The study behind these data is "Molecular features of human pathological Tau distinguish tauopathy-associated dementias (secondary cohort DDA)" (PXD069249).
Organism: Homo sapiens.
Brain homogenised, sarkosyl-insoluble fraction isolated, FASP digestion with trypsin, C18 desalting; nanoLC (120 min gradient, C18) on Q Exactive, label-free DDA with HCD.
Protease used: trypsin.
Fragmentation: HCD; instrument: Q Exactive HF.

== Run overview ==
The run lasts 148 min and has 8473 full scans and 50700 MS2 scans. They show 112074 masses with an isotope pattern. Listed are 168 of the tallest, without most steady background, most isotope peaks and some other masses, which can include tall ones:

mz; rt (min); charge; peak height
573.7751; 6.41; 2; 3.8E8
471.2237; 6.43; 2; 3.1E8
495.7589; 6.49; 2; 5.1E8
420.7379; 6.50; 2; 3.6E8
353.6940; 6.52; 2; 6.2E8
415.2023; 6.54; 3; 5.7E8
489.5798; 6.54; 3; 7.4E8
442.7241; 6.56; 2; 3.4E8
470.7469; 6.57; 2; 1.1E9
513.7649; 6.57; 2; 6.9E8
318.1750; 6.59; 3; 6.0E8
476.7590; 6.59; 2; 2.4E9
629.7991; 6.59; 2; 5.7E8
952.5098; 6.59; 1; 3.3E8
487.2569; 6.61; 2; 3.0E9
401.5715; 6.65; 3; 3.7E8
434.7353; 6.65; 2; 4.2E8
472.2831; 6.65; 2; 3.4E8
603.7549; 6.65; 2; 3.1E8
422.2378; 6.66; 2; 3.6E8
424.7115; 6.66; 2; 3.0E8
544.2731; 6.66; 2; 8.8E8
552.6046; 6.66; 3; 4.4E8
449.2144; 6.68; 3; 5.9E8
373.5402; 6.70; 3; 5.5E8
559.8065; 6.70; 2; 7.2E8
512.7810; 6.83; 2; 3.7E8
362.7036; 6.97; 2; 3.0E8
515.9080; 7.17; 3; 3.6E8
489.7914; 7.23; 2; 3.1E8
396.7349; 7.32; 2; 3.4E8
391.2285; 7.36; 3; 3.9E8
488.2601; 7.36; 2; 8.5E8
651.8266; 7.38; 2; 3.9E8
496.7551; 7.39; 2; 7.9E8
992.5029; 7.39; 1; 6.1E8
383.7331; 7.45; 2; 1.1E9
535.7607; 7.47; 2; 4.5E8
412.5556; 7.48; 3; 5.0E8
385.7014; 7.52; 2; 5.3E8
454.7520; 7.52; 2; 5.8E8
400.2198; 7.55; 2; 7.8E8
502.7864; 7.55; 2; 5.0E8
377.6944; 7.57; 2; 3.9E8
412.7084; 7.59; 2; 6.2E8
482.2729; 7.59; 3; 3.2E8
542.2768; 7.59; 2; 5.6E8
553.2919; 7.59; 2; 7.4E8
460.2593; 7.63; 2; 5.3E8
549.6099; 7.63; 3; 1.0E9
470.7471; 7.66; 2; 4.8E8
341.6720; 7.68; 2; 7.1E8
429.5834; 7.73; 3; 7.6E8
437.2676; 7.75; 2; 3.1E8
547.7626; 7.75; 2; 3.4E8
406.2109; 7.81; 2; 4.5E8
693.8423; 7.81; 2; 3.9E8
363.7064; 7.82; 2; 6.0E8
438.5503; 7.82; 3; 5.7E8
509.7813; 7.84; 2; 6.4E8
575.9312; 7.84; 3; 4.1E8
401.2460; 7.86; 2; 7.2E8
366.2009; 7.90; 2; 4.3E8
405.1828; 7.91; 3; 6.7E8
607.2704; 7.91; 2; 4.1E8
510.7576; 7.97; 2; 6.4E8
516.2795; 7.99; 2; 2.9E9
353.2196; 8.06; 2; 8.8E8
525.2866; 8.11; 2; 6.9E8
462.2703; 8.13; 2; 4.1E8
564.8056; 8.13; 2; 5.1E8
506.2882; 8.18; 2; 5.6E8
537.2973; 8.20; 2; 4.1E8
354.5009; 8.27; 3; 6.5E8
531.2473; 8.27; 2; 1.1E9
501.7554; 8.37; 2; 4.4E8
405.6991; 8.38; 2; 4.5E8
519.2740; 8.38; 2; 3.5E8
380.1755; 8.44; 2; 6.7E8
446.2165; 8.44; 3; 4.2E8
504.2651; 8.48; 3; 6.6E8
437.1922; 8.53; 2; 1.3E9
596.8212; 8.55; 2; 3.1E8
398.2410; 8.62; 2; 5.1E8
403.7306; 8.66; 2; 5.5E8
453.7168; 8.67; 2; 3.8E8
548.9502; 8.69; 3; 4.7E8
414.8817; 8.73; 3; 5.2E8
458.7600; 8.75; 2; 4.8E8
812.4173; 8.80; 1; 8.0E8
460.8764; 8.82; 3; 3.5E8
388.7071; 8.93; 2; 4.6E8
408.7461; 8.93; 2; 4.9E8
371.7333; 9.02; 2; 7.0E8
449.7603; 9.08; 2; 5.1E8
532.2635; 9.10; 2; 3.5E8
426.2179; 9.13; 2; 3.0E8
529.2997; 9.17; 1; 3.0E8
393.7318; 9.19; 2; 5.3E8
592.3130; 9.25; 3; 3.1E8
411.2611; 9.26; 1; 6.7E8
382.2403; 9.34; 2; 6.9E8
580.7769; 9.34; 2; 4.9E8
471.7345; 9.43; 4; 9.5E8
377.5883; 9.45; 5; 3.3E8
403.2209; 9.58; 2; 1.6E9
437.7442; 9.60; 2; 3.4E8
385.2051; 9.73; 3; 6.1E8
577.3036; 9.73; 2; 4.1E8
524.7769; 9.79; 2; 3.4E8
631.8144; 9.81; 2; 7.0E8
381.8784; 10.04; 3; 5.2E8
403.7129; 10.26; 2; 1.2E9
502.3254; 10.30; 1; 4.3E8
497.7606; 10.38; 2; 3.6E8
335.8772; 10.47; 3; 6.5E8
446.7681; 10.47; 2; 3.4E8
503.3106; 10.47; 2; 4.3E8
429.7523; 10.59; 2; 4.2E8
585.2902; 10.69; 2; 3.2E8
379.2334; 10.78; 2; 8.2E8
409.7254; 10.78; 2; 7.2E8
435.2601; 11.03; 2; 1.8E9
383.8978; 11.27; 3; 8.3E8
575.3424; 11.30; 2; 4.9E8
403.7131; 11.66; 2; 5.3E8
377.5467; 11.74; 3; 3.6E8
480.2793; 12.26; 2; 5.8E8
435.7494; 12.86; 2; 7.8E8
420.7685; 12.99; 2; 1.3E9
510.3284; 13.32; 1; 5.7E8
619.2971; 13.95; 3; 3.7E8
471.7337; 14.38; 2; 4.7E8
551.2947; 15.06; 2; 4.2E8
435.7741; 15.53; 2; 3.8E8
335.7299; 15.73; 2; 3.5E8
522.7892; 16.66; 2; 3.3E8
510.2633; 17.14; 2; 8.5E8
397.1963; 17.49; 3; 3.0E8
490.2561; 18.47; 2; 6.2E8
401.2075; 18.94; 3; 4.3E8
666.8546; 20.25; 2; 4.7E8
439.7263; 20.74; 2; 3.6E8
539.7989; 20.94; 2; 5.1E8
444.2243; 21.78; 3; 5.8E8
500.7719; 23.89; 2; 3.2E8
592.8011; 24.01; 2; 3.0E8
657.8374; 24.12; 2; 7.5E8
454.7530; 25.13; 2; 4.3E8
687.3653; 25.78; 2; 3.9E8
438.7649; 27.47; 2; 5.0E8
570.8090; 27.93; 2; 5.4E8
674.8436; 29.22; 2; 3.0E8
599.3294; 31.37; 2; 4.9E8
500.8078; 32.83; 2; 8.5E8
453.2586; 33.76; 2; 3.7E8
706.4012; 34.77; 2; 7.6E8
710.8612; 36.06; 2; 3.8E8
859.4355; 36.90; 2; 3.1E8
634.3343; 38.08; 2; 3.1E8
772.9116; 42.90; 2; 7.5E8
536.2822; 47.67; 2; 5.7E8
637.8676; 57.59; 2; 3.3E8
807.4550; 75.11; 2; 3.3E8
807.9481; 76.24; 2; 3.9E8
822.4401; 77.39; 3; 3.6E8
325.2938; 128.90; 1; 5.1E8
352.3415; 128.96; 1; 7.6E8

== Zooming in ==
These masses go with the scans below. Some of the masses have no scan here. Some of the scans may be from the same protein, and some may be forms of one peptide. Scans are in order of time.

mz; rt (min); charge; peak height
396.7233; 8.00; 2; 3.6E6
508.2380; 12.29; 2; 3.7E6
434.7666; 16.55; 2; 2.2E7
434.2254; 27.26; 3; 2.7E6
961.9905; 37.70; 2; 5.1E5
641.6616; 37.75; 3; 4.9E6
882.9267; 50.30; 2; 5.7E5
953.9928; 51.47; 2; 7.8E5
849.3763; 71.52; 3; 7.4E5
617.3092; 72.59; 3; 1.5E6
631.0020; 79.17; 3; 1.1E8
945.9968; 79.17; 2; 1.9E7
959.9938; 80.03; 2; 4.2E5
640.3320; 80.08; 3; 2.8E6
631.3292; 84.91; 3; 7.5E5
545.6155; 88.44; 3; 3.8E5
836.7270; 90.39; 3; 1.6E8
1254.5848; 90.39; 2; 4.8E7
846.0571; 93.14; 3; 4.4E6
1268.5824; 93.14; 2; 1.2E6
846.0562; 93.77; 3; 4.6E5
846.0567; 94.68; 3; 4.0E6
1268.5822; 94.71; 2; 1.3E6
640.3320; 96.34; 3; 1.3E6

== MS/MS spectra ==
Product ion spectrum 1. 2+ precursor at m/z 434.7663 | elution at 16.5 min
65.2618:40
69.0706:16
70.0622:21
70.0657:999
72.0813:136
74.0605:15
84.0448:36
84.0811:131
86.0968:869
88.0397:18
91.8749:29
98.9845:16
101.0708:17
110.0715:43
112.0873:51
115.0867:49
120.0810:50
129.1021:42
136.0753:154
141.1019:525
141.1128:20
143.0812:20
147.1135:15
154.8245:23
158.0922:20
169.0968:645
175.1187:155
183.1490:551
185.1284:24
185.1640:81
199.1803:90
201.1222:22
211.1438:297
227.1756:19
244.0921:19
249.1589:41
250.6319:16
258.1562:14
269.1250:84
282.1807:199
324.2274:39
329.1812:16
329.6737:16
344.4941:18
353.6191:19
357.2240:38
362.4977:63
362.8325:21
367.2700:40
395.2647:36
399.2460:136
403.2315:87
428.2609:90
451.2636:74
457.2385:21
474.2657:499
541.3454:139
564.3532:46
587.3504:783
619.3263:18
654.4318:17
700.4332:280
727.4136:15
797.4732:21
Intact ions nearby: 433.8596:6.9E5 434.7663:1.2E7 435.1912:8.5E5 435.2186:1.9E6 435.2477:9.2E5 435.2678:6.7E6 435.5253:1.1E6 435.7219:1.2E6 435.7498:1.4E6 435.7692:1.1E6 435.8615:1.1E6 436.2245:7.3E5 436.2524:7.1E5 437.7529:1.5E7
Fragment ions:
y1 +R: 175.1187
y3 +VT[+27.9949]: 403.2315
y4 +A: 474.2657
y5 +I: 587.3504
y6 +I: 700.4332
y7(2+) +P: 399.2460
b2 +AP: 169.0968
b3 +I: 282.1807
b4 +I: 395.2647
y1-NH3: 158.0922
y4-NH3: 457.2385
a2: 141.1019
a4: 367.2700
PI-CO internal: 183.1490
IA internal: 185.1284
II-CO internal: 199.1803
PI internal: 211.1438
II internal: 227.1756
PII internal: 324.2274
imm P: 70.0657
imm V: 72.0813
imm L/I: 86.0968
imm R-NH3: 112.0873
Peptide: APIIAVT[+27.9949]R
Confidence: 0.85
Lower-ranked matches: anything else - 0.15

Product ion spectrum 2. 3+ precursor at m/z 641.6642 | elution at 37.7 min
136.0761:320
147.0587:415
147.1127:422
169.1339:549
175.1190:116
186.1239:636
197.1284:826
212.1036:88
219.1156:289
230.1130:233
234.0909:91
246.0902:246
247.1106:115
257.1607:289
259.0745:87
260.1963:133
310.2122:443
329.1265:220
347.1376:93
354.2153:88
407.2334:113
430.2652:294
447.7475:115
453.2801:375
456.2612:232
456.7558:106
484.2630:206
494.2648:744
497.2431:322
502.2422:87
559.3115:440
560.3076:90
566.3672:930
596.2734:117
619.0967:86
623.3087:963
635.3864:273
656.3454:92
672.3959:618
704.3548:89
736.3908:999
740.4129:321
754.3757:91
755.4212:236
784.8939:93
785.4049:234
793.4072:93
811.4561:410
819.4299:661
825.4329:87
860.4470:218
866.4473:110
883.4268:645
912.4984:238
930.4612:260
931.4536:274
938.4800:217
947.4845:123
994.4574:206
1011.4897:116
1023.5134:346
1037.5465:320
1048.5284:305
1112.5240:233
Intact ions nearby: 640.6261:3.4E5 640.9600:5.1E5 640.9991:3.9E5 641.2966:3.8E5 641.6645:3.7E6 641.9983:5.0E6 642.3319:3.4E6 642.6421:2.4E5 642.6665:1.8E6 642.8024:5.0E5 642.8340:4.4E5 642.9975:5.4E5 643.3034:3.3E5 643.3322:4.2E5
Fragment ions:
y1 +K: 147.1127
y2 +I: 260.1963
y3 +M[+15.9949]: 407.2334
y4 +S: 494.2648
y5 +E: 623.3087
y6 +L: 736.3908
y7 +M[+15.9949]: 883.4268
y8 +Q: 1011.4897
y9 +T: 1112.5240
b3 +AGK: 257.1607
b4 +P: 354.2153
b5 +V: 453.2801
b6 +I: 566.3672
b7 +C[+71.0371]: 740.4129
b8 +A: 811.4561
b9 +T: 912.4984
b9(2+): 456.7558
y4-CH4SO: 430.2652
y5-CH4SO: 559.3115
y6-CH4SO: 672.3959
y7-CH4SO: 819.4299
y8-CH4SO: 947.4845
y8-NH3: 994.4574
y8-H2O(2+): 497.2431
y9-CH4SO: 1048.5284
b9-H2O(2+): 447.7475
PV-CO internal: 169.1339
GK internal: 186.1239
PV internal: 197.1284
TQ-H2O internal: 212.1036
TQ internal: 230.1130
C[+71.0371]A internal: 246.0902
PVI internal: 310.2122
C[+71.0371]AT-H2O internal: 329.1265
C[+71.0371]AT internal: 347.1376
PVIC[+71.0371] internal: 484.2630
PVIC[+71.0371]AT internal: 656.3454
Peptide: AGKPVIC[+71.0371]ATQM[+15.9949]LESM[+15.9949]IK
Confidence: 0.99

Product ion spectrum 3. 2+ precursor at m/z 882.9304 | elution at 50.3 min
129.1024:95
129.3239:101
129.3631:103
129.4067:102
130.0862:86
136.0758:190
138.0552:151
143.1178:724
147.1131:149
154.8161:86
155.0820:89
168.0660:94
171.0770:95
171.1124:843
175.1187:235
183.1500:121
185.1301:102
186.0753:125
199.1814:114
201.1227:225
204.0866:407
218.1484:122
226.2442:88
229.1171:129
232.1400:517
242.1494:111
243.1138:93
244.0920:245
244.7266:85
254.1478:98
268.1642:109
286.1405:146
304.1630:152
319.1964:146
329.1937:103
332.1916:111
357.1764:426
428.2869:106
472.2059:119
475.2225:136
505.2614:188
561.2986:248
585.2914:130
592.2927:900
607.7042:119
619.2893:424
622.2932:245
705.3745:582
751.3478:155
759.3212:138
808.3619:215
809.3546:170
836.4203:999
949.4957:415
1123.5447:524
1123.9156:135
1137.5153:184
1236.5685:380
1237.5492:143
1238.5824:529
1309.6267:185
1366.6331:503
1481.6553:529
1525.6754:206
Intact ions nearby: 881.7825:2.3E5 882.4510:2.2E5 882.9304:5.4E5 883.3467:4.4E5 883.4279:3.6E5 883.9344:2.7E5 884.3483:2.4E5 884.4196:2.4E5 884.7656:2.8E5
Fragment ions:
y1 +K: 147.1131
y2 +A: 218.1484
y3 +T: 319.1964
y5 +GE: 505.2614
y6 +S: 592.2927
y7 +L: 705.3745
y8 +M: 836.4203
y9 +I: 949.4957
y10 +C[+71.0371]: 1123.5447
y11 +D: 1238.5824
y12 +A: 1309.6267
y13 +G: 1366.6331
y14 +D: 1481.6553
b2 +AV: 171.1124
y1-H2O: 129.1024
y1-NH3: 130.0862
y2-NH3: 201.1227
a2: 143.1178
LD internal: 229.1171
DGA internal: 244.0920
LDG internal: 286.1405
LDGA internal: 357.1764
Peptide: AVLDGADC[+71.0371]IMLSGETAK
Confidence: 0.99

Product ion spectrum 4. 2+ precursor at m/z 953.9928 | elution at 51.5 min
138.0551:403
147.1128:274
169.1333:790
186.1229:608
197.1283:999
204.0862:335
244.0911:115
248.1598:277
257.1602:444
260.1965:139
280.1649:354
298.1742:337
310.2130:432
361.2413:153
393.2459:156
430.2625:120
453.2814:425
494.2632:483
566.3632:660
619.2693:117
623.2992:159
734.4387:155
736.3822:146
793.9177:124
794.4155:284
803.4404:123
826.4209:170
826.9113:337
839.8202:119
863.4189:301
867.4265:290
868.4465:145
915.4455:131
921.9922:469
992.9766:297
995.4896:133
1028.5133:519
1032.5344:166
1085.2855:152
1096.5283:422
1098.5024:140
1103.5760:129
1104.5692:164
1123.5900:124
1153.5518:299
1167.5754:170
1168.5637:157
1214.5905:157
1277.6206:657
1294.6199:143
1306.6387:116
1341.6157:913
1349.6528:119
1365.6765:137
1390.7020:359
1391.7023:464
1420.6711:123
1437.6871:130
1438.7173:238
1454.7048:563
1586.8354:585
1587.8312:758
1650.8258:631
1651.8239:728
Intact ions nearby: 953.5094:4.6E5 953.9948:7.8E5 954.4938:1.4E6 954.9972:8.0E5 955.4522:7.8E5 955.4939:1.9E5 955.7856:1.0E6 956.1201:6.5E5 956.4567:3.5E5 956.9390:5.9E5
Relative to scan 2, the neutral mass is about 16.00 Da lighter. Shared peaks include scan 2's b3, b5, b6, y1, y2, y4, y5 and y6. Moved by the same mass: that scan's y7 to 867.4265, y8 to 995.4896, y9 to 1096.5283.
Fragment ions:
y1 +K: 147.1128
y2 +I: 260.1965
y4 +SM[+15.9949]: 494.2632
y5 +E: 623.2992
y6 +L: 736.3822
y7 +M: 867.4265
y8 +Q: 995.4896
y9 +T: 1096.5283
y10 +A: 1167.5754
y11 +C[+71.0371]: 1341.6157
y12 +I: 1454.7048
y14 +PV: 1650.8258
b3 +AGK: 257.1602
b5 +PV: 453.2814
b6 +I: 566.3632
y4-CH4SO: 430.2625
y9-CH4SO: 1032.5344
y10-CH4SO: 1103.5760
y11-CH4SO: 1277.6206
y12-CH4SO: 1390.7020
y12-NH3: 1437.6871
b8-NH3: 794.4155
prec-CH4SO(2+): 921.9922
PVI internal: 310.2130
y12-CH4SO 13C: 1391.7023
y14 13C: 1651.8239
Peptide: AGKPVIC[+71.0371]ATQMLESM[+15.9949]IK
Confidence: 0.99

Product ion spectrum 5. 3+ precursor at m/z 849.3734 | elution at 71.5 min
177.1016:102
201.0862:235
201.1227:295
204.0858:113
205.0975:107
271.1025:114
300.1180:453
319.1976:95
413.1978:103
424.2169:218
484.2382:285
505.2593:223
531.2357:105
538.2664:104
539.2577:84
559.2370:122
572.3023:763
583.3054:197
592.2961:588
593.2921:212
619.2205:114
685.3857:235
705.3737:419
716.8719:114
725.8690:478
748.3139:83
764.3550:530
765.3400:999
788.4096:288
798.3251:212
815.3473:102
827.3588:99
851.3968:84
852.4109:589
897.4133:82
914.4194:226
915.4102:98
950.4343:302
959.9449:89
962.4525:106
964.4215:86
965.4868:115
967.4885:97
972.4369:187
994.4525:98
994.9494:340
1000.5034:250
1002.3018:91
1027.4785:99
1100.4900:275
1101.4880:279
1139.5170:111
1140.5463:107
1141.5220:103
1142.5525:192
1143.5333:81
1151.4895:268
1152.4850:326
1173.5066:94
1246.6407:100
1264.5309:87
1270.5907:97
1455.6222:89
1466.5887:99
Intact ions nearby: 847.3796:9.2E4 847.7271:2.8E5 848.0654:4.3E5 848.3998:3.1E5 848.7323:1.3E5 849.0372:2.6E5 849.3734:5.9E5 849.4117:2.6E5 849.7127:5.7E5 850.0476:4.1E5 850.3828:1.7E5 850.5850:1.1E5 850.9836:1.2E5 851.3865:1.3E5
Fragment ions:
y3 +TAK: 319.1976
y5 +GE: 505.2593
y6 +S: 592.2961
y7 +L: 705.3737
y19(2+): 994.4525
y21(2+) +DV: 1101.4880
y23(2+) +GS: 1173.5066
b2 +AE: 201.0862
b6: 559.2370
b9 +ANA: 815.3473
b10 +V: 914.4194
b12 +LD: 1142.5525
b14 +GA: 1270.5907
y2-NH3: 201.1227
b9-NH3: 798.3251
Peptide: AEGSDVANAVLDGADC[+71.0371]IMLSGETAK with a calcium ion in place of two protons (+37.947 Da) (unlocalised)
Confidence: 0.40
Lower-ranked matches: anything else - 0.60

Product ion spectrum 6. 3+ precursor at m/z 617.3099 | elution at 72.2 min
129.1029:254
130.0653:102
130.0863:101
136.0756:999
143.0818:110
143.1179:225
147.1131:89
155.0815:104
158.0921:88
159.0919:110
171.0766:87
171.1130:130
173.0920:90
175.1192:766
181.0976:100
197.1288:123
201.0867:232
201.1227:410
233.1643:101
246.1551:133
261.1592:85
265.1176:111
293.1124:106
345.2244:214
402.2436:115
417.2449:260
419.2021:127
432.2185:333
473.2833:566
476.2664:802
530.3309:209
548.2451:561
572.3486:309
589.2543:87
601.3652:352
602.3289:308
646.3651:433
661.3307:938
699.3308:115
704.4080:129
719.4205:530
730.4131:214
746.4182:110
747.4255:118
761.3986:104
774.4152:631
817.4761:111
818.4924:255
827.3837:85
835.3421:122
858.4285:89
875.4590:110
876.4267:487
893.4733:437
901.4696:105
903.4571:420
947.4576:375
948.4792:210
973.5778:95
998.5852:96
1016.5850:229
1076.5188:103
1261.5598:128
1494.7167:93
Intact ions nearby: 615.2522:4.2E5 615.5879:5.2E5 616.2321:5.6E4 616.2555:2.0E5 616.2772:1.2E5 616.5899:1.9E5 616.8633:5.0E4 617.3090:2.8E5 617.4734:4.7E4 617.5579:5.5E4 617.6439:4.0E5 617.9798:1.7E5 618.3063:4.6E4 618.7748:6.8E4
Fragment ions:
y1 +R: 175.1192
y2 +A: 246.1551
y3 +V: 345.2244
y4 +M: 476.2664
y6 +GI: 646.3651
y7 +D: 761.3986
y8 +S[+27.9949]: 876.4267
y9 +A: 947.4576
y10 +E: 1076.5188
b3 +RFD: 419.2021
b4 +E: 548.2451
b5 +I: 661.3307
b6 +L: 774.4152
b7 +E: 903.4571
b11: 1261.5598
y1-NH3: 158.0921
y8-H2O: 858.4285
a6: 746.4182
a7: 875.4590
GI-CO internal: 143.1179
GI internal: 171.1130
EA-CO internal: 173.0920
EA internal: 201.0867
Peptide: RFDEILEAS[+27.9949]DGIMVAR
Confidence: 0.90

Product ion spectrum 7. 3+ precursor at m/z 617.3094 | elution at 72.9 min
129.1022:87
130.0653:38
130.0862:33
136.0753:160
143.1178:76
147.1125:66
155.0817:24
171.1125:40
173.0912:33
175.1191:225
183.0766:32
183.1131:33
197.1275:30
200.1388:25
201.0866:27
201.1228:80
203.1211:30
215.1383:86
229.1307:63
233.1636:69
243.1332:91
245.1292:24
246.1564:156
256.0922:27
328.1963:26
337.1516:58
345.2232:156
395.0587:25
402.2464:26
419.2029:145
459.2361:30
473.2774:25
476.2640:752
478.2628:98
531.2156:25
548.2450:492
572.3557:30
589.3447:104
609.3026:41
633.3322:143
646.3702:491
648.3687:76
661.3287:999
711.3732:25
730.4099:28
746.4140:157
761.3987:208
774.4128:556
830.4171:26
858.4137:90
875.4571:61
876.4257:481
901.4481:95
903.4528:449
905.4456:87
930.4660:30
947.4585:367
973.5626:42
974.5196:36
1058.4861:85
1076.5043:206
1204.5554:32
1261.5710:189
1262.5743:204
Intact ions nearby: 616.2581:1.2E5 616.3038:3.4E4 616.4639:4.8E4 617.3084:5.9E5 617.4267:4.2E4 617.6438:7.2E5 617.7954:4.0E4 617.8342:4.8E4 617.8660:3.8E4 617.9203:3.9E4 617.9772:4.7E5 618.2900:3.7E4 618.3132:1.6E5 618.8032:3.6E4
The same precursor as scan 6. The peaks in common include scan 6's y2, y3, y4, y6, y7, y8, y9 and y10.
Fragment ions:
y1 +R: 175.1191
y2 +A: 246.1564
y3 +V: 345.2232
y4 +M: 476.2640
y5 +I: 589.3447
y6 +G: 646.3702
y7 +D: 761.3987
y8 +S[+27.9949]: 876.4257
y9 +A: 947.4585
y10 +E: 1076.5043
b3 +RFD: 419.2029
b4 +E: 548.2450
b5 +I: 661.3287
b6 +L: 774.4128
b7 +E: 903.4528
b10 +AS[+27.9949]D: 1204.5554
b11 +G: 1261.5710
y2-NH3: 229.1307
y3-NH3: 328.1963
y4-NH3: 459.2361
y8-H2O: 858.4137
y10-H2O: 1058.4861
b4-NH3: 531.2156
a5: 633.3322
a6: 746.4140
a7: 875.4571
GI-CO internal: 143.1178
GI internal: 171.1125
EA-CO internal: 173.0912
EA-H2O internal: 183.0766
EA internal: 201.0866
EI-CO internal: 215.1383
EI internal: 243.1332
IM internal: 245.1292
b11 13C: 1262.5743
Peptide: RFDEILEAS[+27.9949]DGIMVAR
Confidence: 0.90

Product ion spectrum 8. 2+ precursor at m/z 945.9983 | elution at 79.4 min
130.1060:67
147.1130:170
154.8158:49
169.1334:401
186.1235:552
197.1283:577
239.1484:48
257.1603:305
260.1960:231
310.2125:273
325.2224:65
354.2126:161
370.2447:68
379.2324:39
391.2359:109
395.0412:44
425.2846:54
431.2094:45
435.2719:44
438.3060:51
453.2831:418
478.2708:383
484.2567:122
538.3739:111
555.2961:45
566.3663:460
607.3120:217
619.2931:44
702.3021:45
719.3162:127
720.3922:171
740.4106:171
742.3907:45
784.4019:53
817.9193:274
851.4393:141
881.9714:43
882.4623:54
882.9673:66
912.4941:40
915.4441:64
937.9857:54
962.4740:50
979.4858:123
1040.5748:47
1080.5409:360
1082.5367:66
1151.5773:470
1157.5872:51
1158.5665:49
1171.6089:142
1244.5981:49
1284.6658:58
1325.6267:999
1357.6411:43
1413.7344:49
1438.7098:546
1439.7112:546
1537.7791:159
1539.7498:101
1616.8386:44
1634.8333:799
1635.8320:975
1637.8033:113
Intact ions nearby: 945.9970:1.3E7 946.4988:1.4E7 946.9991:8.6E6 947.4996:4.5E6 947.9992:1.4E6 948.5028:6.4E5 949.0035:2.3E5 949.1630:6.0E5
Against scan 4, the neutral mass is about 15.99 Da lighter. Recurring here: that scan's b3, b5, b6, y1 and y2. Moved by the same mass: scan 4's y4 to 478.2708, y5 to 607.3120, y6 to 720.3922, y7 to 851.4393, y8 to 979.4858.
Fragment ions:
y1 +K: 147.1130
y2 +I: 260.1960
y3 +M: 391.2359
y4 +S: 478.2708
y5 +E: 607.3120
y6 +L: 720.3922
y7 +M: 851.4393
y8 +Q: 979.4858
y9 +T: 1080.5409
y10 +A: 1151.5773
y11 +C[+71.0371]: 1325.6267
y12 +I: 1438.7098
y13 +V: 1537.7791
y14 +P: 1634.8333
y14(2+): 817.9193
y15(2+) +K: 881.9714
b3 +AGK: 257.1603
b4 +P: 354.2126
b5 +V: 453.2831
b6 +I: 566.3663
b7 +C[+71.0371]: 740.4106
b9 +AT: 912.4941
b11 +QM: 1171.6089
b12 +L: 1284.6658
b13 +E: 1413.7344
y8-NH3: 962.4740
y14-H2O: 1616.8386
b3-H2O: 239.1484
b5-H2O: 435.2719
a5: 425.2846
a6: 538.3739
PV-CO internal: 169.1334
GK internal: 186.1235
PV internal: 197.1283
PVI internal: 310.2125
KPV internal: 325.2224
KPVI internal: 438.3060
PVIC[+71.0371] internal: 484.2567
PVIC[+71.0371]A internal: 555.2961
y12 13C: 1439.7112
y14 13C: 1635.8320
Peptide: AGKPVIC[+71.0371]ATQMLESMIK
Confidence: 0.99

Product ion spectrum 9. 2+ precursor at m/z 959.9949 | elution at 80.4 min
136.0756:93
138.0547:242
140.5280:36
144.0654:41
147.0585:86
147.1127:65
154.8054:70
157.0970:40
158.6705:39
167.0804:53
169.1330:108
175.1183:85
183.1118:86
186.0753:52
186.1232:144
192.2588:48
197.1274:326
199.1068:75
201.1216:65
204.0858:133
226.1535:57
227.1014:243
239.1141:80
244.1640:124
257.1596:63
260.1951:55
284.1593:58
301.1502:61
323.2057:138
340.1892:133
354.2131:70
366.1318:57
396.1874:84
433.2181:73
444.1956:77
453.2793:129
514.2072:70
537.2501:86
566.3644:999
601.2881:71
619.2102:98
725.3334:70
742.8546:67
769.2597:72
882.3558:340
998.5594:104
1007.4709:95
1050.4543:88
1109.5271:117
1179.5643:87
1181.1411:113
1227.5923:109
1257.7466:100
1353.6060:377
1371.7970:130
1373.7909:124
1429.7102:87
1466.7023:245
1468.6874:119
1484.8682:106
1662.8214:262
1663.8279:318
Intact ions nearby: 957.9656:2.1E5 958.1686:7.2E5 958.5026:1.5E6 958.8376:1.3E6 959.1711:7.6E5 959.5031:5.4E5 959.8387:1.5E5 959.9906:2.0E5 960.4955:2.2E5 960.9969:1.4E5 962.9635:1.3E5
Relative to scan 8, this peptide measures about 27.99 Da heavier. Shared peaks include scan 8's b3, b4, b5, b6, y1 and y2. Moved by the same mass: scan 8's y8 to 1007.4709, y10 to 1179.5643, y11 to 1353.6060, y12 to 1466.7023, y14 to 1662.8214.
Fragment ions:
y1 +K: 147.1127
y2 +I: 260.1951
y8: 1007.4709
y10 +AT: 1179.5643
y11 +C[+71.0371]: 1353.6060
y12 +I: 1466.7023
y14 +PV: 1662.8214
b3 +AGK: 257.1596
b4 +P: 354.2131
b5 +V: 453.2793
b6 +I: 566.3644
y12-NH3(2+): 725.3334
ATQ internal: 301.1502
y14 13C: 1663.8279
Peptide: AGKPVIC[+71.0371]ATQMLES[+27.9949]MIK
Confidence: 0.70
Lower-ranked matches: AGKPVIC[+71.0371]AT[+27.9949]QMLESMIK - 0.10; anything else - 0.20

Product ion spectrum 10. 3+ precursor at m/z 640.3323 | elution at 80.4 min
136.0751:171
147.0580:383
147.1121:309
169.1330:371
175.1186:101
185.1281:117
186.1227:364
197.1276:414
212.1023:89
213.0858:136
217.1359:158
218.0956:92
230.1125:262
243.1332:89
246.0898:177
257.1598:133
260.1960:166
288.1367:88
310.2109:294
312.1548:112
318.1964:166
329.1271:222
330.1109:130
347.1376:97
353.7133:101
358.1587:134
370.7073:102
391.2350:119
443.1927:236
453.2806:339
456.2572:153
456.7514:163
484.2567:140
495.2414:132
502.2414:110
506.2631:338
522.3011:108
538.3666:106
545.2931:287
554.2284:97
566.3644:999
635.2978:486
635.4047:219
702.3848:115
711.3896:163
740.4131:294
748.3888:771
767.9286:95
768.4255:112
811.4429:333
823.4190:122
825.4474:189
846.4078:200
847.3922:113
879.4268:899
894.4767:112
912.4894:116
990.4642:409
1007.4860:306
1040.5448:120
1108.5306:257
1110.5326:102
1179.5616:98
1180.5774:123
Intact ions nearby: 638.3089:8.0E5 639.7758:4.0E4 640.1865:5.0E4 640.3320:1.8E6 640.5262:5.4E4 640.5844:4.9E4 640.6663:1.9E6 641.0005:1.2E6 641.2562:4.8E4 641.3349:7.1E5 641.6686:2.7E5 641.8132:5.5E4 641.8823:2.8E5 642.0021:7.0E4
Against scan 8, the neutral mass is about 27.99 Da heavier. Shared peaks include scan 8's b3, b5, b6, b7, b9, y1, y2 and y3. Moved by the same mass: scan 8's y4 to 506.2631, y5 to 635.2978, y6 to 748.3888, y7 to 879.4268, y8 to 1007.4860.
Fragment ions:
y1 +K: 147.1121
y2 +I: 260.1960
y3 +M: 391.2350
y4 +S[+27.9949]: 506.2631
y5 +E: 635.2978
y6 +L: 748.3888
y7 +M: 879.4268
y8 +Q: 1007.4860
y9 +T: 1108.5306
y10 +A: 1179.5616
b3 +AGK: 257.1598
b5 +PV: 453.2806
b6 +I: 566.3644
b7 +C[+71.0371]: 740.4131
b7(2+): 370.7073
b8 +A: 811.4429
b9 +T: 912.4894
b9(2+): 456.7514
b10 +Q: 1040.5448
y8-NH3: 990.4642
y8-H2O(2+): 495.2414
b9-H2O: 894.4767
a6: 538.3666
PV-CO internal: 169.1330
GK internal: 186.1227
PV internal: 197.1276
TQ-H2O internal: 212.1023
C[+71.0371]A-CO internal: 218.0956
TQ internal: 230.1125
LE internal: 243.1332
C[+71.0371]A internal: 246.0898
IC[+71.0371] internal: 288.1367
PVI internal: 310.2109
C[+71.0371]AT-H2O internal: 329.1271
C[+71.0371]AT internal: 347.1376
LES[+27.9949] internal: 358.1587
PVIC[+71.0371] internal: 484.2567
Peptide: AGKPVIC[+71.0371]ATQMLES[+27.9949]MIK
Confidence: 0.90

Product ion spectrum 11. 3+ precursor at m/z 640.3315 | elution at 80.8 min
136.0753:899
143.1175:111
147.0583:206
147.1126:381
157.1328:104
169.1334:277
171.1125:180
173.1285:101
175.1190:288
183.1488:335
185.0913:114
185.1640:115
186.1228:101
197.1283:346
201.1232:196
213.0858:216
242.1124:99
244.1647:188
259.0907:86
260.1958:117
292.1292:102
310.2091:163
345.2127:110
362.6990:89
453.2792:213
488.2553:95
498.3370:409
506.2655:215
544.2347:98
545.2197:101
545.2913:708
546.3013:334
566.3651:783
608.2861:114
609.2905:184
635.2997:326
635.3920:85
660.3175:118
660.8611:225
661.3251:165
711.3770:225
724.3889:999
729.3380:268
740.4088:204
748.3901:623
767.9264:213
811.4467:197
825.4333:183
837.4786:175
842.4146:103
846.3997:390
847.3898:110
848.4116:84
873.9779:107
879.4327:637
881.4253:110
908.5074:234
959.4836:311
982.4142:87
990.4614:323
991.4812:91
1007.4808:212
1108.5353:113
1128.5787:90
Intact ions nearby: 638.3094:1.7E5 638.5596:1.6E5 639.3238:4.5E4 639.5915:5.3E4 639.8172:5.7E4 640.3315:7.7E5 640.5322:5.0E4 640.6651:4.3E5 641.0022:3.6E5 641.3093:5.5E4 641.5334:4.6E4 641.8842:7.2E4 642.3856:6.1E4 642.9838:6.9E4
The same precursor as scan 10 and at about the same time. Shared peaks include that scan's y1, y2, y4, y5, y6, y7, y8 and y9.
Fragment ions:
y1 +K: 147.1126
y2 +I: 260.1958
y4 +S[+27.9949]M: 506.2655
y5 +E: 635.2997
y6 +L: 748.3901
y7 +M: 879.4327
y8 +Q: 1007.4808
y9 +T: 1108.5353
b5: 453.2792
b6 +I: 566.3651
b7 +C[+71.0371]: 740.4088
b8 +A: 811.4467
y4-H2O: 488.2553
y8-NH3: 990.4614
PVI internal: 310.2091
Peptide: AGKPVIC[+71.0371]ATQMLES[+27.9949]MIK
Confidence: 0.85
Lower-ranked matches: anything else - 0.15

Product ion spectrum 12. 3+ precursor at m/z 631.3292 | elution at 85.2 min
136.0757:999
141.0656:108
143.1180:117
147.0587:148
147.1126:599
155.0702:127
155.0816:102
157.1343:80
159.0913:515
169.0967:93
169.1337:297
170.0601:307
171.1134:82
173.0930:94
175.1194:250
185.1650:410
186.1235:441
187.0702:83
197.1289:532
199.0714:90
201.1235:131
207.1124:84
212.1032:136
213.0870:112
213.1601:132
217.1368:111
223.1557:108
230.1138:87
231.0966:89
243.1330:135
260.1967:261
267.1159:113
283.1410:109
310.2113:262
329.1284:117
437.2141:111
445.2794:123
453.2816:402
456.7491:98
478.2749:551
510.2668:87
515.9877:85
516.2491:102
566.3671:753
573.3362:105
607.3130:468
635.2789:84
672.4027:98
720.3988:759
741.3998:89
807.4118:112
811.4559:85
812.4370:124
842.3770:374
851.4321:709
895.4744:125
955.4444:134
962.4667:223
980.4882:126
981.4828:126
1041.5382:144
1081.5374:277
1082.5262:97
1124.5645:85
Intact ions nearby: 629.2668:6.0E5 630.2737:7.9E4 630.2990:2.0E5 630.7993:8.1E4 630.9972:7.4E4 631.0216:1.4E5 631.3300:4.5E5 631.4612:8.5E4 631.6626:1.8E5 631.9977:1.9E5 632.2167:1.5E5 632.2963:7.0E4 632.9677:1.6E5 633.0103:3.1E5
Against scan 8, this peptide measures about 0.98 Da heavier. Recurring here: that scan's b5, b6, y1, y2, y4, y5, y6 and y7. Shifted by that mass: scan 8's y8 to 980.4882, y9 to 1081.5374.
Fragment ions:
y1 +K: 147.1126
y2 +I: 260.1967
y4 +SM: 478.2749
y5 +E: 607.3130
y6 +L: 720.3988
y7 +M: 851.4321
y8 +Q[+0.9840]: 980.4882
y9 +T: 1081.5374
b5: 453.2816
b6 +I: 566.3671
b8 +C[+71.0371]A: 811.4559
b9(2+) +T: 456.7491
b10 +Q[+0.9840]: 1041.5382
y8-H2O: 962.4667
b4-NH3(2+): 169.0967
b9-NH3: 895.4744
AT-H2O internal: 155.0816
PV-CO internal: 169.1337
AT internal: 173.0930
VI-CO internal: 185.1650
GK internal: 186.1235
PV internal: 197.1289
TQ[+0.9840]-H2O internal: 213.0870
VI internal: 213.1601
TQ[+0.9840] internal: 231.0966
LE internal: 243.1330
PVI internal: 310.2113
y8 13C: 981.4828
Peptide: AGKPVIC[+71.0371]ATQ[+0.9840]MLESMIK
Confidence: 0.95

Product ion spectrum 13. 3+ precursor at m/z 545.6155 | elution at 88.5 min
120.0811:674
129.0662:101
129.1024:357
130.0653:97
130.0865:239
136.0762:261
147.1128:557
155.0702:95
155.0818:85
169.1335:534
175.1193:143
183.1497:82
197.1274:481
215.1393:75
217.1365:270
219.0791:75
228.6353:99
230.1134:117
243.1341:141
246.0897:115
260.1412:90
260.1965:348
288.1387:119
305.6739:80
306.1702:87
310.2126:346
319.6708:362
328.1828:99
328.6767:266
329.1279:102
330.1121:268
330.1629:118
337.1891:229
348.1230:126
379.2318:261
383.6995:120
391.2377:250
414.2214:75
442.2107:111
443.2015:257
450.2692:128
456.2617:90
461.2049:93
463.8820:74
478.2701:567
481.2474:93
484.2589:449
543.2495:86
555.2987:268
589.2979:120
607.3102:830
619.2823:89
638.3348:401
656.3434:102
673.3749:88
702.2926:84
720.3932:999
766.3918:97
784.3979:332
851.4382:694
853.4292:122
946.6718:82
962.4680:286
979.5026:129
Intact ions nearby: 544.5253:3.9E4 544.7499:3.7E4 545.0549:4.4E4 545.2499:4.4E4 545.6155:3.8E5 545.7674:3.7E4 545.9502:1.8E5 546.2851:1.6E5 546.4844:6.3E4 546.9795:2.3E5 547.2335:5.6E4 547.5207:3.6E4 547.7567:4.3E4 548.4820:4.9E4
Against scan 8, the neutral mass is about 256.16 Da lighter. The peaks in common include scan 8's y1, y2, y3, y4, y5, y6, y7 and y8. Moved by the same mass: scan 8's b5 to 197.1274 (b2 here), b6 to 310.2126 (b3 here), b7 to 484.2589 (b4 here), b9 to 656.3434 (b6 here).
Fragment ions:
y1 +K: 147.1128
y2 +I: 260.1965
y3 +M: 391.2377
y4 +S: 478.2701
y5 +E: 607.3102
y6 +L: 720.3932
y7 +M: 851.4382
y8 +Q: 979.5026
b2 +PV: 197.1274
b3 +I: 310.2126
b4 +C[+71.0371]: 484.2589
b5 +A: 555.2987
b6 +T: 656.3434
b7 +Q: 784.3979
y1-H2O: 129.1024
y1-NH3: 130.0865
y5-H2O: 589.2979
y8-NH3: 962.4680
y8-H2O(2+): 481.2474
b6-H2O: 638.3348
b7-H2O: 766.3918
a2: 169.1335
a4: 456.2617
LE-CO internal: 215.1393
SM internal: 219.0791
TQ internal: 230.1134
LE internal: 243.1341
C[+71.0371]A internal: 246.0897
IC[+71.0371]-CO internal: 260.1412
IC[+71.0371] internal: 288.1387
ESM-H2O internal: 330.1121
ESM internal: 348.1230
MLES internal: 461.2049
Peptide: PVIC[+71.0371]ATQMLESMIK
Confidence: 0.99

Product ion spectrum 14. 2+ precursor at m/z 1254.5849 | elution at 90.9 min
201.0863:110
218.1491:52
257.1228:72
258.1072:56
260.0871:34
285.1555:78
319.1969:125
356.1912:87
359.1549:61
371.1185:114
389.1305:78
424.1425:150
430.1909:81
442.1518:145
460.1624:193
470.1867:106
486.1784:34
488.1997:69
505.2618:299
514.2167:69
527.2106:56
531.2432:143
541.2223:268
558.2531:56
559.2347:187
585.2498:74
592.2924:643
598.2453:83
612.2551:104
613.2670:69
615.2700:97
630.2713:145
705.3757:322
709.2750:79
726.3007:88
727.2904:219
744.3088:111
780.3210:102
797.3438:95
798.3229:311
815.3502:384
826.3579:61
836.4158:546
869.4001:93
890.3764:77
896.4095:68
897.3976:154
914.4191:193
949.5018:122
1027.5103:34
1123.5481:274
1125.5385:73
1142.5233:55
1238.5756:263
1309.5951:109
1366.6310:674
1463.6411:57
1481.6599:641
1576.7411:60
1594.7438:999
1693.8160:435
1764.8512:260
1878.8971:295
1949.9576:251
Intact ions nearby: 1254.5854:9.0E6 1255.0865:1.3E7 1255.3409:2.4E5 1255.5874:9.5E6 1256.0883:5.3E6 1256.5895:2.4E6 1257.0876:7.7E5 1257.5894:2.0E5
Compared with scan 3, this peptide measures about 743.31 Da heavier. The peaks in common include scan 3's y6, y7, y8, y9, y10, y11, y13 and y14. Shifted by that mass: scan 3's b2 to 914.4191 (b10 here).
Fragment ions:
y2 +AK: 218.1491
y3 +T: 319.1969
y5 +GE: 505.2618
y6 +S: 592.2924
y7 +L: 705.3757
y8 +M: 836.4158
y9 +I: 949.5018
y10 +C[+71.0371]: 1123.5481
y11 +D: 1238.5756
y12 +A: 1309.5951
y13 +G: 1366.6310
y14 +D: 1481.6599
y15 +L: 1594.7438
y16 +V: 1693.8160
y17 +A: 1764.8512
y18 +N: 1878.8971
b2 +AE: 201.0863
b3 +G: 258.1072
b5 +SD: 460.1624
b6 +V: 559.2347
b7 +A: 630.2713
b8 +N: 744.3088
b9 +A: 815.3502
b10 +V: 914.4191
b11 +L: 1027.5103
b12 +D: 1142.5233
y14-H2O: 1463.6411
y15-H2O: 1576.7411
b5-H2O: 442.1518
b6-H2O: 541.2223
b7-H2O: 612.2551
b8-H2O: 726.3007
b8-NH3: 727.2904
b9-H2O: 797.3438
b9-NH3: 798.3229
b10-H2O: 896.4095
b10-NH3: 897.3976
a6: 531.2432
ANA internal: 257.1228
GSD internal: 260.0871
VAN internal: 285.1555
VANA internal: 356.1912
GSDV internal: 359.1549
EGSD internal: 389.1305
Peptide: AEGSDVANAVLDGADC[+71.0371]IMLSGETAK
Confidence: 0.99

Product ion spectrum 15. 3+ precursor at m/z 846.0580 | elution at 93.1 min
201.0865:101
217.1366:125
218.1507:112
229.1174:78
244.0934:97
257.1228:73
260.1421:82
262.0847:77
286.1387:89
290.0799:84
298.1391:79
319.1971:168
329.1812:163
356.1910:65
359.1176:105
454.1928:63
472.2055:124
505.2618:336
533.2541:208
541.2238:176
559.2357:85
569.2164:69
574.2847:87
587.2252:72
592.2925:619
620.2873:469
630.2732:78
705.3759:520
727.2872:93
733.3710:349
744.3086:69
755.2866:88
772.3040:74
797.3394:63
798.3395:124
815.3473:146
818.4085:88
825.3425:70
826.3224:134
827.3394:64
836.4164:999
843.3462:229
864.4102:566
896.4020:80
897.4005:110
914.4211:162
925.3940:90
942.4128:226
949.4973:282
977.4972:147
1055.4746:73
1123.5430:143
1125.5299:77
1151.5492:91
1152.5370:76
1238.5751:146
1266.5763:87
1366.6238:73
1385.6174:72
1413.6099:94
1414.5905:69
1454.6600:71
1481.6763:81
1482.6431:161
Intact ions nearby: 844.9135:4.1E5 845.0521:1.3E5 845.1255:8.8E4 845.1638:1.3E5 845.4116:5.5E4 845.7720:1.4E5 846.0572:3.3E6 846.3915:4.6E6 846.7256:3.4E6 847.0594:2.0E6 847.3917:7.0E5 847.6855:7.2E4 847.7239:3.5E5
Fragment ions: none
Peptide: unidentified

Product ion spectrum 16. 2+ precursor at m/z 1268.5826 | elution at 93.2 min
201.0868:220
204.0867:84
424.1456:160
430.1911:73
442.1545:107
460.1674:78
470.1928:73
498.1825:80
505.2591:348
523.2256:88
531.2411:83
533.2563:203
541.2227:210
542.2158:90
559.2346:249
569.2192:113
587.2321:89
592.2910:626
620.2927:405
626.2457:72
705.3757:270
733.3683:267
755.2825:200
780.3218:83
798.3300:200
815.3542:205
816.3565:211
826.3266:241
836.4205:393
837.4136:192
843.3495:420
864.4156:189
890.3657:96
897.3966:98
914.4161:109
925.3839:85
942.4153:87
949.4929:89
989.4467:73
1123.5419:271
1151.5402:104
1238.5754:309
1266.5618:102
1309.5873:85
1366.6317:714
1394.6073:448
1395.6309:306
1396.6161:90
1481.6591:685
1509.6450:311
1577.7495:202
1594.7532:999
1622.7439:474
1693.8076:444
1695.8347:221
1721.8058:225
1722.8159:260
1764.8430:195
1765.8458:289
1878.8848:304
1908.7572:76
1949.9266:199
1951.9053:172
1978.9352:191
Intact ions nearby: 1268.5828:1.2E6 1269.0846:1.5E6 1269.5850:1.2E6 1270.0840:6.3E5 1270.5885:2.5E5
Fragment ions: none
Peptide: unassigned

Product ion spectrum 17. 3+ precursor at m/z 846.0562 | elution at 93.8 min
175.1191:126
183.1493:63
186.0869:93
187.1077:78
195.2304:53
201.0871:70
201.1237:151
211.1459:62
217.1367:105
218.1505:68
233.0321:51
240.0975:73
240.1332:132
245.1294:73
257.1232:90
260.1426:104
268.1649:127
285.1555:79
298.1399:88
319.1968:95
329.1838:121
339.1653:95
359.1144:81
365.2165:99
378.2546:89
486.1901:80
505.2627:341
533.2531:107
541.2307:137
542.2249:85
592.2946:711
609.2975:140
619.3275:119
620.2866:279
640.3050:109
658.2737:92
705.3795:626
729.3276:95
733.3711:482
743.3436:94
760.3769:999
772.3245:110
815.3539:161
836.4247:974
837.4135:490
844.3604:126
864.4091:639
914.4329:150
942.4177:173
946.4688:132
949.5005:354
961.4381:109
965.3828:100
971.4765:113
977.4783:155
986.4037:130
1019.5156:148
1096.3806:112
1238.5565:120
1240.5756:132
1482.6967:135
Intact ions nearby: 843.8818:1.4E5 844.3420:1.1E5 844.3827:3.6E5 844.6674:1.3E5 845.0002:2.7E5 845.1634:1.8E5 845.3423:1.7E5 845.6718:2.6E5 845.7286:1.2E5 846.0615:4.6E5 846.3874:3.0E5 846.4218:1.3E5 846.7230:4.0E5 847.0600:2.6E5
Fragment ions:
y2 +AK: 218.1505
y3 +T: 319.1968
y5 +GE: 505.2627
y6 +S: 592.2946
y7 +L: 705.3795
y8 +M: 836.4247
y9 +I: 949.5005
b2 +AE: 201.0871
b7: 658.2737
b8 +N: 772.3245
b10 +AV: 942.4177
y2-NH3: 201.1237
b3-H2O: 240.0975
ANA internal: 257.1232
VAN internal: 285.1555
Peptide: AEGS[+27.9949]DVANAVLDGADC[+71.0371]IMLSGETAK
Confidence: 0.35
Lower-ranked matches: anything else - 0.65

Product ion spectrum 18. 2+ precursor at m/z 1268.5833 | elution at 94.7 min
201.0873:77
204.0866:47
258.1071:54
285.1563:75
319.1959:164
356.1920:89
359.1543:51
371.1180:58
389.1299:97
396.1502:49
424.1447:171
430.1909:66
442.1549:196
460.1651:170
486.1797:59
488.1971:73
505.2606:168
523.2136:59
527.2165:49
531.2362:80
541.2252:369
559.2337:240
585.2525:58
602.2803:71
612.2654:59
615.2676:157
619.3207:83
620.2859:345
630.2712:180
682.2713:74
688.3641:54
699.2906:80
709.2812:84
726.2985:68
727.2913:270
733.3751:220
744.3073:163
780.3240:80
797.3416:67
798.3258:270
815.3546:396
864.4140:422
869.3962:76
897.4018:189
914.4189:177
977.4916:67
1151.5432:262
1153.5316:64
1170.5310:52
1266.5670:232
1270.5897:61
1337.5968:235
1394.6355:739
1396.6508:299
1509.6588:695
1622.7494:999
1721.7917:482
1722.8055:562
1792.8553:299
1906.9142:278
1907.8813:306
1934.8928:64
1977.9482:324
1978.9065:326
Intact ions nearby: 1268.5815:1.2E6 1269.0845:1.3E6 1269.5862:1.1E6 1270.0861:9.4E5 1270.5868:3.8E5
Relative to scan 14, this peptide measures about 28.00 Da heavier. Recurring here: scan 14's b5, b6, b7, b8, b9, b10, y3 and y5. Moved by the same mass: scan 14's y6 to 620.2859, y7 to 733.3751, y8 to 864.4140, y9 to 977.4916, y10 to 1151.5432.
Fragment ions:
y3 +TAK: 319.1959
y5 +GE: 505.2606
y6 +S[+27.9949]: 620.2859
y7 +L: 733.3751
y8 +M: 864.4140
y9 +I: 977.4916
y10 +C[+71.0371]: 1151.5432
y11 +D: 1266.5670
y12 +A: 1337.5968
y13 +G: 1394.6355
y14 +D: 1509.6588
y15 +L: 1622.7494
y16 +V: 1721.7917
y17 +A: 1792.8553
y18 +N: 1906.9142
y19 +A: 1977.9482
b2 +AE: 201.0873
b3 +G: 258.1071
b5 +SD: 460.1651
b6 +V: 559.2337
b7 +A: 630.2712
b8 +N: 744.3073
b9 +A: 815.3546
b10 +V: 914.4189
b14: 1270.5897
y6-H2O: 602.2803
b5-H2O: 442.1549
b6-H2O: 541.2252
b7-H2O: 612.2654
b8-H2O: 726.2985
b8-NH3: 727.2913
b9-H2O: 797.3416
b9-NH3: 798.3258
b10-NH3: 897.4018
a6: 531.2362
VAN internal: 285.1563
VANA internal: 356.1920
GSDV internal: 359.1543
EGSD internal: 389.1299
y16 13C: 1722.8055
Peptide: AEGSDVANAVLDGADC[+71.0371]IMLS[+27.9949]GETAK
Confidence: 0.90

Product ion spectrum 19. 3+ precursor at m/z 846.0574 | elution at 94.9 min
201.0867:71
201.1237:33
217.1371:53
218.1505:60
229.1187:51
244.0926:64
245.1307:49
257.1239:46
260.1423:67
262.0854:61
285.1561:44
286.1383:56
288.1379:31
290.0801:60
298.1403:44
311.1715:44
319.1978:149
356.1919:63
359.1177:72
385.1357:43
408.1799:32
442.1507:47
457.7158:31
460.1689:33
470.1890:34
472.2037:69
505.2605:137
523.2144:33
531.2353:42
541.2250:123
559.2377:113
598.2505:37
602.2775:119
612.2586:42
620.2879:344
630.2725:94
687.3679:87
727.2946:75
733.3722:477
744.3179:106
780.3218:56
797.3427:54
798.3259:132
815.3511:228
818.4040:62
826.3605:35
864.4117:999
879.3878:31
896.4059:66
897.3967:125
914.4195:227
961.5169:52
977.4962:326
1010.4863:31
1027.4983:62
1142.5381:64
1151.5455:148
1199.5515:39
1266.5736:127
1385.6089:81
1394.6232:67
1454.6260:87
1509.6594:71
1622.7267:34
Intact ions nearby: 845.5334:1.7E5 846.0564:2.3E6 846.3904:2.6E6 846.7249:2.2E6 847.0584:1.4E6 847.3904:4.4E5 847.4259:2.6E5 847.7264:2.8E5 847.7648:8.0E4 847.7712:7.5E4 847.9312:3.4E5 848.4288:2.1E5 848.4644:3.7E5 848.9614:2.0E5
Same neutral mass as scan 18, at another charge and at about the same time. The peaks in common include that scan's y7, y8, y9, y10, y11, y13, y14 and y15.
Fragment ions:
y2 +AK: 218.1505
y3 +T: 319.1978
y5 +GE: 505.2605
y6 +S[+27.9949]: 620.2879
y7 +L: 733.3722
y8 +M: 864.4117
y9 +I: 977.4962
y10 +C[+71.0371]: 1151.5455
y11 +D: 1266.5736
y13 +GA: 1394.6232
y14 +D: 1509.6594
y15 +L: 1622.7267
b2 +AE: 201.0867
b5 +GSD: 460.1689
b6 +V: 559.2377
b7 +A: 630.2725
b8 +N: 744.3179
b9 +A: 815.3511
b10 +V: 914.4195
b11 +L: 1027.4983
b12 +D: 1142.5381
b13 +G: 1199.5515
b15 +AD: 1385.6089
y2-NH3: 201.1237
y6-H2O: 602.2775
b5-H2O: 442.1507
b6-H2O: 541.2250
b7-H2O: 612.2586
b8-NH3: 727.2946
b9-H2O: 797.3427
b9-NH3: 798.3259
b10-H2O: 896.4059
b10-NH3: 897.3967
b11-NH3: 1010.4863
IM-CO internal: 217.1371
LD internal: 229.1187
DGA internal: 244.0926
IM internal: 245.1307
ANA internal: 257.1239
C[+71.0371]I-CO internal: 260.1423
DC[+71.0371]-CO internal: 262.0854
VAN internal: 285.1561
DVA internal: 286.1383
C[+71.0371]I internal: 288.1379
DC[+71.0371] internal: 290.0801
VANA internal: 356.1919
DGAD internal: 359.1177
Peptide: AEGSDVANAVLDGADC[+71.0371]IMLS[+27.9949]GETAK
Confidence: 0.90

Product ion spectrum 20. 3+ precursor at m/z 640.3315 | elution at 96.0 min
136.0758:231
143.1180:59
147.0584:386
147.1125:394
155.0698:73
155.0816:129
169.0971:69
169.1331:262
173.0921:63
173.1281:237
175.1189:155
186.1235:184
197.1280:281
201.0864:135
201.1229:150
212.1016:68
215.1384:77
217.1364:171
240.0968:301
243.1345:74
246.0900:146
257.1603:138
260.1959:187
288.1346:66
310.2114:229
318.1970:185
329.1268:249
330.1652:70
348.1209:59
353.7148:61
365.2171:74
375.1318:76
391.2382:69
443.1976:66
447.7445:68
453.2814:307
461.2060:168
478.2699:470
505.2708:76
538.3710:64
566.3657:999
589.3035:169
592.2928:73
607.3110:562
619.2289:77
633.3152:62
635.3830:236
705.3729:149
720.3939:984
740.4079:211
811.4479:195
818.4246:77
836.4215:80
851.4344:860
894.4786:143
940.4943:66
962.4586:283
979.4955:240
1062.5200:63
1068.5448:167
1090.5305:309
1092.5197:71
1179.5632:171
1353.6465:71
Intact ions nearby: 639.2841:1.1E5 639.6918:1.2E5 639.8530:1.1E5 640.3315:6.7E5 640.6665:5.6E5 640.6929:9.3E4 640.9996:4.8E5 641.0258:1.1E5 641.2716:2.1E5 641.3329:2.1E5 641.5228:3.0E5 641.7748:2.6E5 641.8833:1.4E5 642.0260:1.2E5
Same precursor as scan 11, but 15 min later. A modification may sit on another residue here, which would move the fragments between the two sites. The peaks in common include that scan's b5, b6, b7, b8, y1 and y2.
Fragment ions:
y1 +K: 147.1125
y2 +I: 260.1959
y3 +M: 391.2382
y4 +S: 478.2699
y5 +E: 607.3110
y6 +L: 720.3939
y7 +M: 851.4344
y8 +Q: 979.4955
y10 +AT[+27.9949]: 1179.5632
b3 +AGK: 257.1603
b5 +PV: 453.2814
b6 +I: 566.3657
b7 +C[+71.0371]: 740.4079
b8 +A: 811.4479
b9 +T[+27.9949]: 940.4943
b10 +Q: 1068.5448
y5-H2O: 589.3035
y8-NH3: 962.4586
y9-H2O: 1090.5305
b4-NH3(2+): 169.0971
a6: 538.3710
PV-CO internal: 169.1331
AT[+27.9949]-CO internal: 173.0921
GK internal: 186.1235
PV internal: 197.1280
AT[+27.9949] internal: 201.0864
LE-CO internal: 215.1384
LE internal: 243.1345
C[+71.0371]A internal: 246.0900
IC[+71.0371] internal: 288.1346
PVI internal: 310.2114
LES internal: 330.1652
ESM internal: 348.1209
C[+71.0371]AT[+27.9949] internal: 375.1318
MLES internal: 461.2060
Peptide: AGKPVIC[+71.0371]AT[+27.9949]QMLESMIK
Confidence: 0.90

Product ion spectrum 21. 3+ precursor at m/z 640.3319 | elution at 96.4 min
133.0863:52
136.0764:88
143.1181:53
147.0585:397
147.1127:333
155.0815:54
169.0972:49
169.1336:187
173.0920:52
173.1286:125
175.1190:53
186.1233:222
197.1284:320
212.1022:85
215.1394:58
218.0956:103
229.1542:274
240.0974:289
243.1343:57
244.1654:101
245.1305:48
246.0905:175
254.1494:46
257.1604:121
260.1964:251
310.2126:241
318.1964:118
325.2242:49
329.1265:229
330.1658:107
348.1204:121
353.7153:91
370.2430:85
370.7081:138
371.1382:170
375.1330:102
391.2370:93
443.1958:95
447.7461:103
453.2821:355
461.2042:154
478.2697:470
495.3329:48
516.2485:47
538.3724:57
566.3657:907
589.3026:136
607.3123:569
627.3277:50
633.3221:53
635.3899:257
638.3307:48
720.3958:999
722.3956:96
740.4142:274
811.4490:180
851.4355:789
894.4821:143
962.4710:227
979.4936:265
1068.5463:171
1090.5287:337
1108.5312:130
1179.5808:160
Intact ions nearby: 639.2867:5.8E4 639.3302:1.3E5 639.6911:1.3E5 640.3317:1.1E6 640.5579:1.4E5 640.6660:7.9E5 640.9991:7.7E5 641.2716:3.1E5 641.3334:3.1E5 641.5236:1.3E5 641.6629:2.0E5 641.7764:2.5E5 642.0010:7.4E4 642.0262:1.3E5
The same precursor as scan 10, but 16 min later. A modification may sit on another residue here, which would move the fragments between the two sites. Recurring here: scan 10's b7, b7(2+), b8, y1, y2, y3, y9 and y10.
Fragment ions:
y1 +K: 147.1127
y2 +I: 260.1964
y3 +M: 391.2370
y4 +S: 478.2697
y5 +E: 607.3123
y6 +L: 720.3958
y7 +M: 851.4355
y8 +Q: 979.4936
y9 +T[+27.9949]: 1108.5312
y10 +A: 1179.5808
b3 +AGK: 257.1604
b5 +PV: 453.2821
b6 +I: 566.3657
b7 +C[+71.0371]: 740.4142
b7(2+): 370.7081
b8 +A: 811.4490
b10 +T[+27.9949]Q: 1068.5463
y5-H2O: 589.3026
y8-NH3: 962.4710
y9-H2O: 1090.5287
b4-NH3(2+): 169.0972
b7-H2O: 722.3956
a6: 538.3724
PV-CO internal: 169.1336
GK internal: 186.1233
PV internal: 197.1284
LE-CO internal: 215.1394
C[+71.0371]A-CO internal: 218.0956
LE internal: 243.1343
ML internal: 245.1305
C[+71.0371]A internal: 246.0905
PVI internal: 310.2126
KPV internal: 325.2242
LES internal: 330.1658
ESM internal: 348.1204
C[+71.0371]AT[+27.9949] internal: 375.1330
MLES internal: 461.2042
Peptide: AGKPVIC[+71.0371]AT[+27.9949]QMLESMIK
Confidence: 0.90

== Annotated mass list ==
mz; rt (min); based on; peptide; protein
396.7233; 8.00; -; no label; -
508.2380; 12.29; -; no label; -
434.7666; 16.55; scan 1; APIIAVT[+27.9949]R; PKM
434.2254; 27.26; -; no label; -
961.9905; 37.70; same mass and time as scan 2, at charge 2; AGKPVIC[+71.0371]ATQM[+15.9949]LESM[+15.9949]IK; PKM
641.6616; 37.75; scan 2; AGKPVIC[+71.0371]ATQM[+15.9949]LESM[+15.9949]IK; PKM
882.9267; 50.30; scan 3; AVLDGADC[+71.0371]IMLSGETAK; PKM (or a close relative)
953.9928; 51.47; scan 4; AGKPVIC[+71.0371]ATQMLESM[+15.9949]IK; PKM
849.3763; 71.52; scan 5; AEGSDVANAVLDGADC[+71.0371]IMLSGETAK and a calcium ion in place of two protons (+37.947 Da), position not fixed by the fragments (only a guess); PKM, if the peptide is right
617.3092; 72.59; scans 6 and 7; RFDEILEAS[+27.9949]DGIMVAR; PKM
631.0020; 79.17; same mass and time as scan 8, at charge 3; AGKPVIC[+71.0371]ATQMLESMIK; PKM
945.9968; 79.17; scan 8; AGKPVIC[+71.0371]ATQMLESMIK; PKM
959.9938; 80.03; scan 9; AGKPVIC[+71.0371]ATQMLES[+27.9949]MIK (uncertain); PKM, if the peptide is right
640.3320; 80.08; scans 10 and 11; AGKPVIC[+71.0371]ATQMLES[+27.9949]MIK; PKM
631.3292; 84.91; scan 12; AGKPVIC[+71.0371]ATQ[+0.9840]MLESMIK; PKM
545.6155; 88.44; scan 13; PVIC[+71.0371]ATQMLESMIK; PKM
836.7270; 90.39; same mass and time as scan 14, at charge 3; AEGSDVANAVLDGADC[+71.0371]IMLSGETAK; PKM
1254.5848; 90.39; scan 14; AEGSDVANAVLDGADC[+71.0371]IMLSGETAK; PKM
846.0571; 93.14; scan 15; no label; -
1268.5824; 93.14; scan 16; no label; -
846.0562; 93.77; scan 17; AEGS[+27.9949]DVANAVLDGADC[+71.0371]IMLSGETAK (only a guess); PKM, if the peptide is right
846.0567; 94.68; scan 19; AEGSDVANAVLDGADC[+71.0371]IMLS[+27.9949]GETAK; PKM
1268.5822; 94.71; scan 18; AEGSDVANAVLDGADC[+71.0371]IMLS[+27.9949]GETAK; PKM
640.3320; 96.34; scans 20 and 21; AGKPVIC[+71.0371]AT[+27.9949]QMLESMIK; PKM

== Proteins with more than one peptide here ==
- Scans 1, 2, 3, 4, 6, 7, 8, 10, 11, 12, 13, 14, 18, 19, 20 and 21: 6 peptides of Pyruvate kinase PKM (PKM, P14618). These scans cover residues 279-294, 320-336, 343-367 and 448-455 of its 531 residues. 1 of the peptides could also come from a close relative. Scans 5, 9 and 17 may belong here too.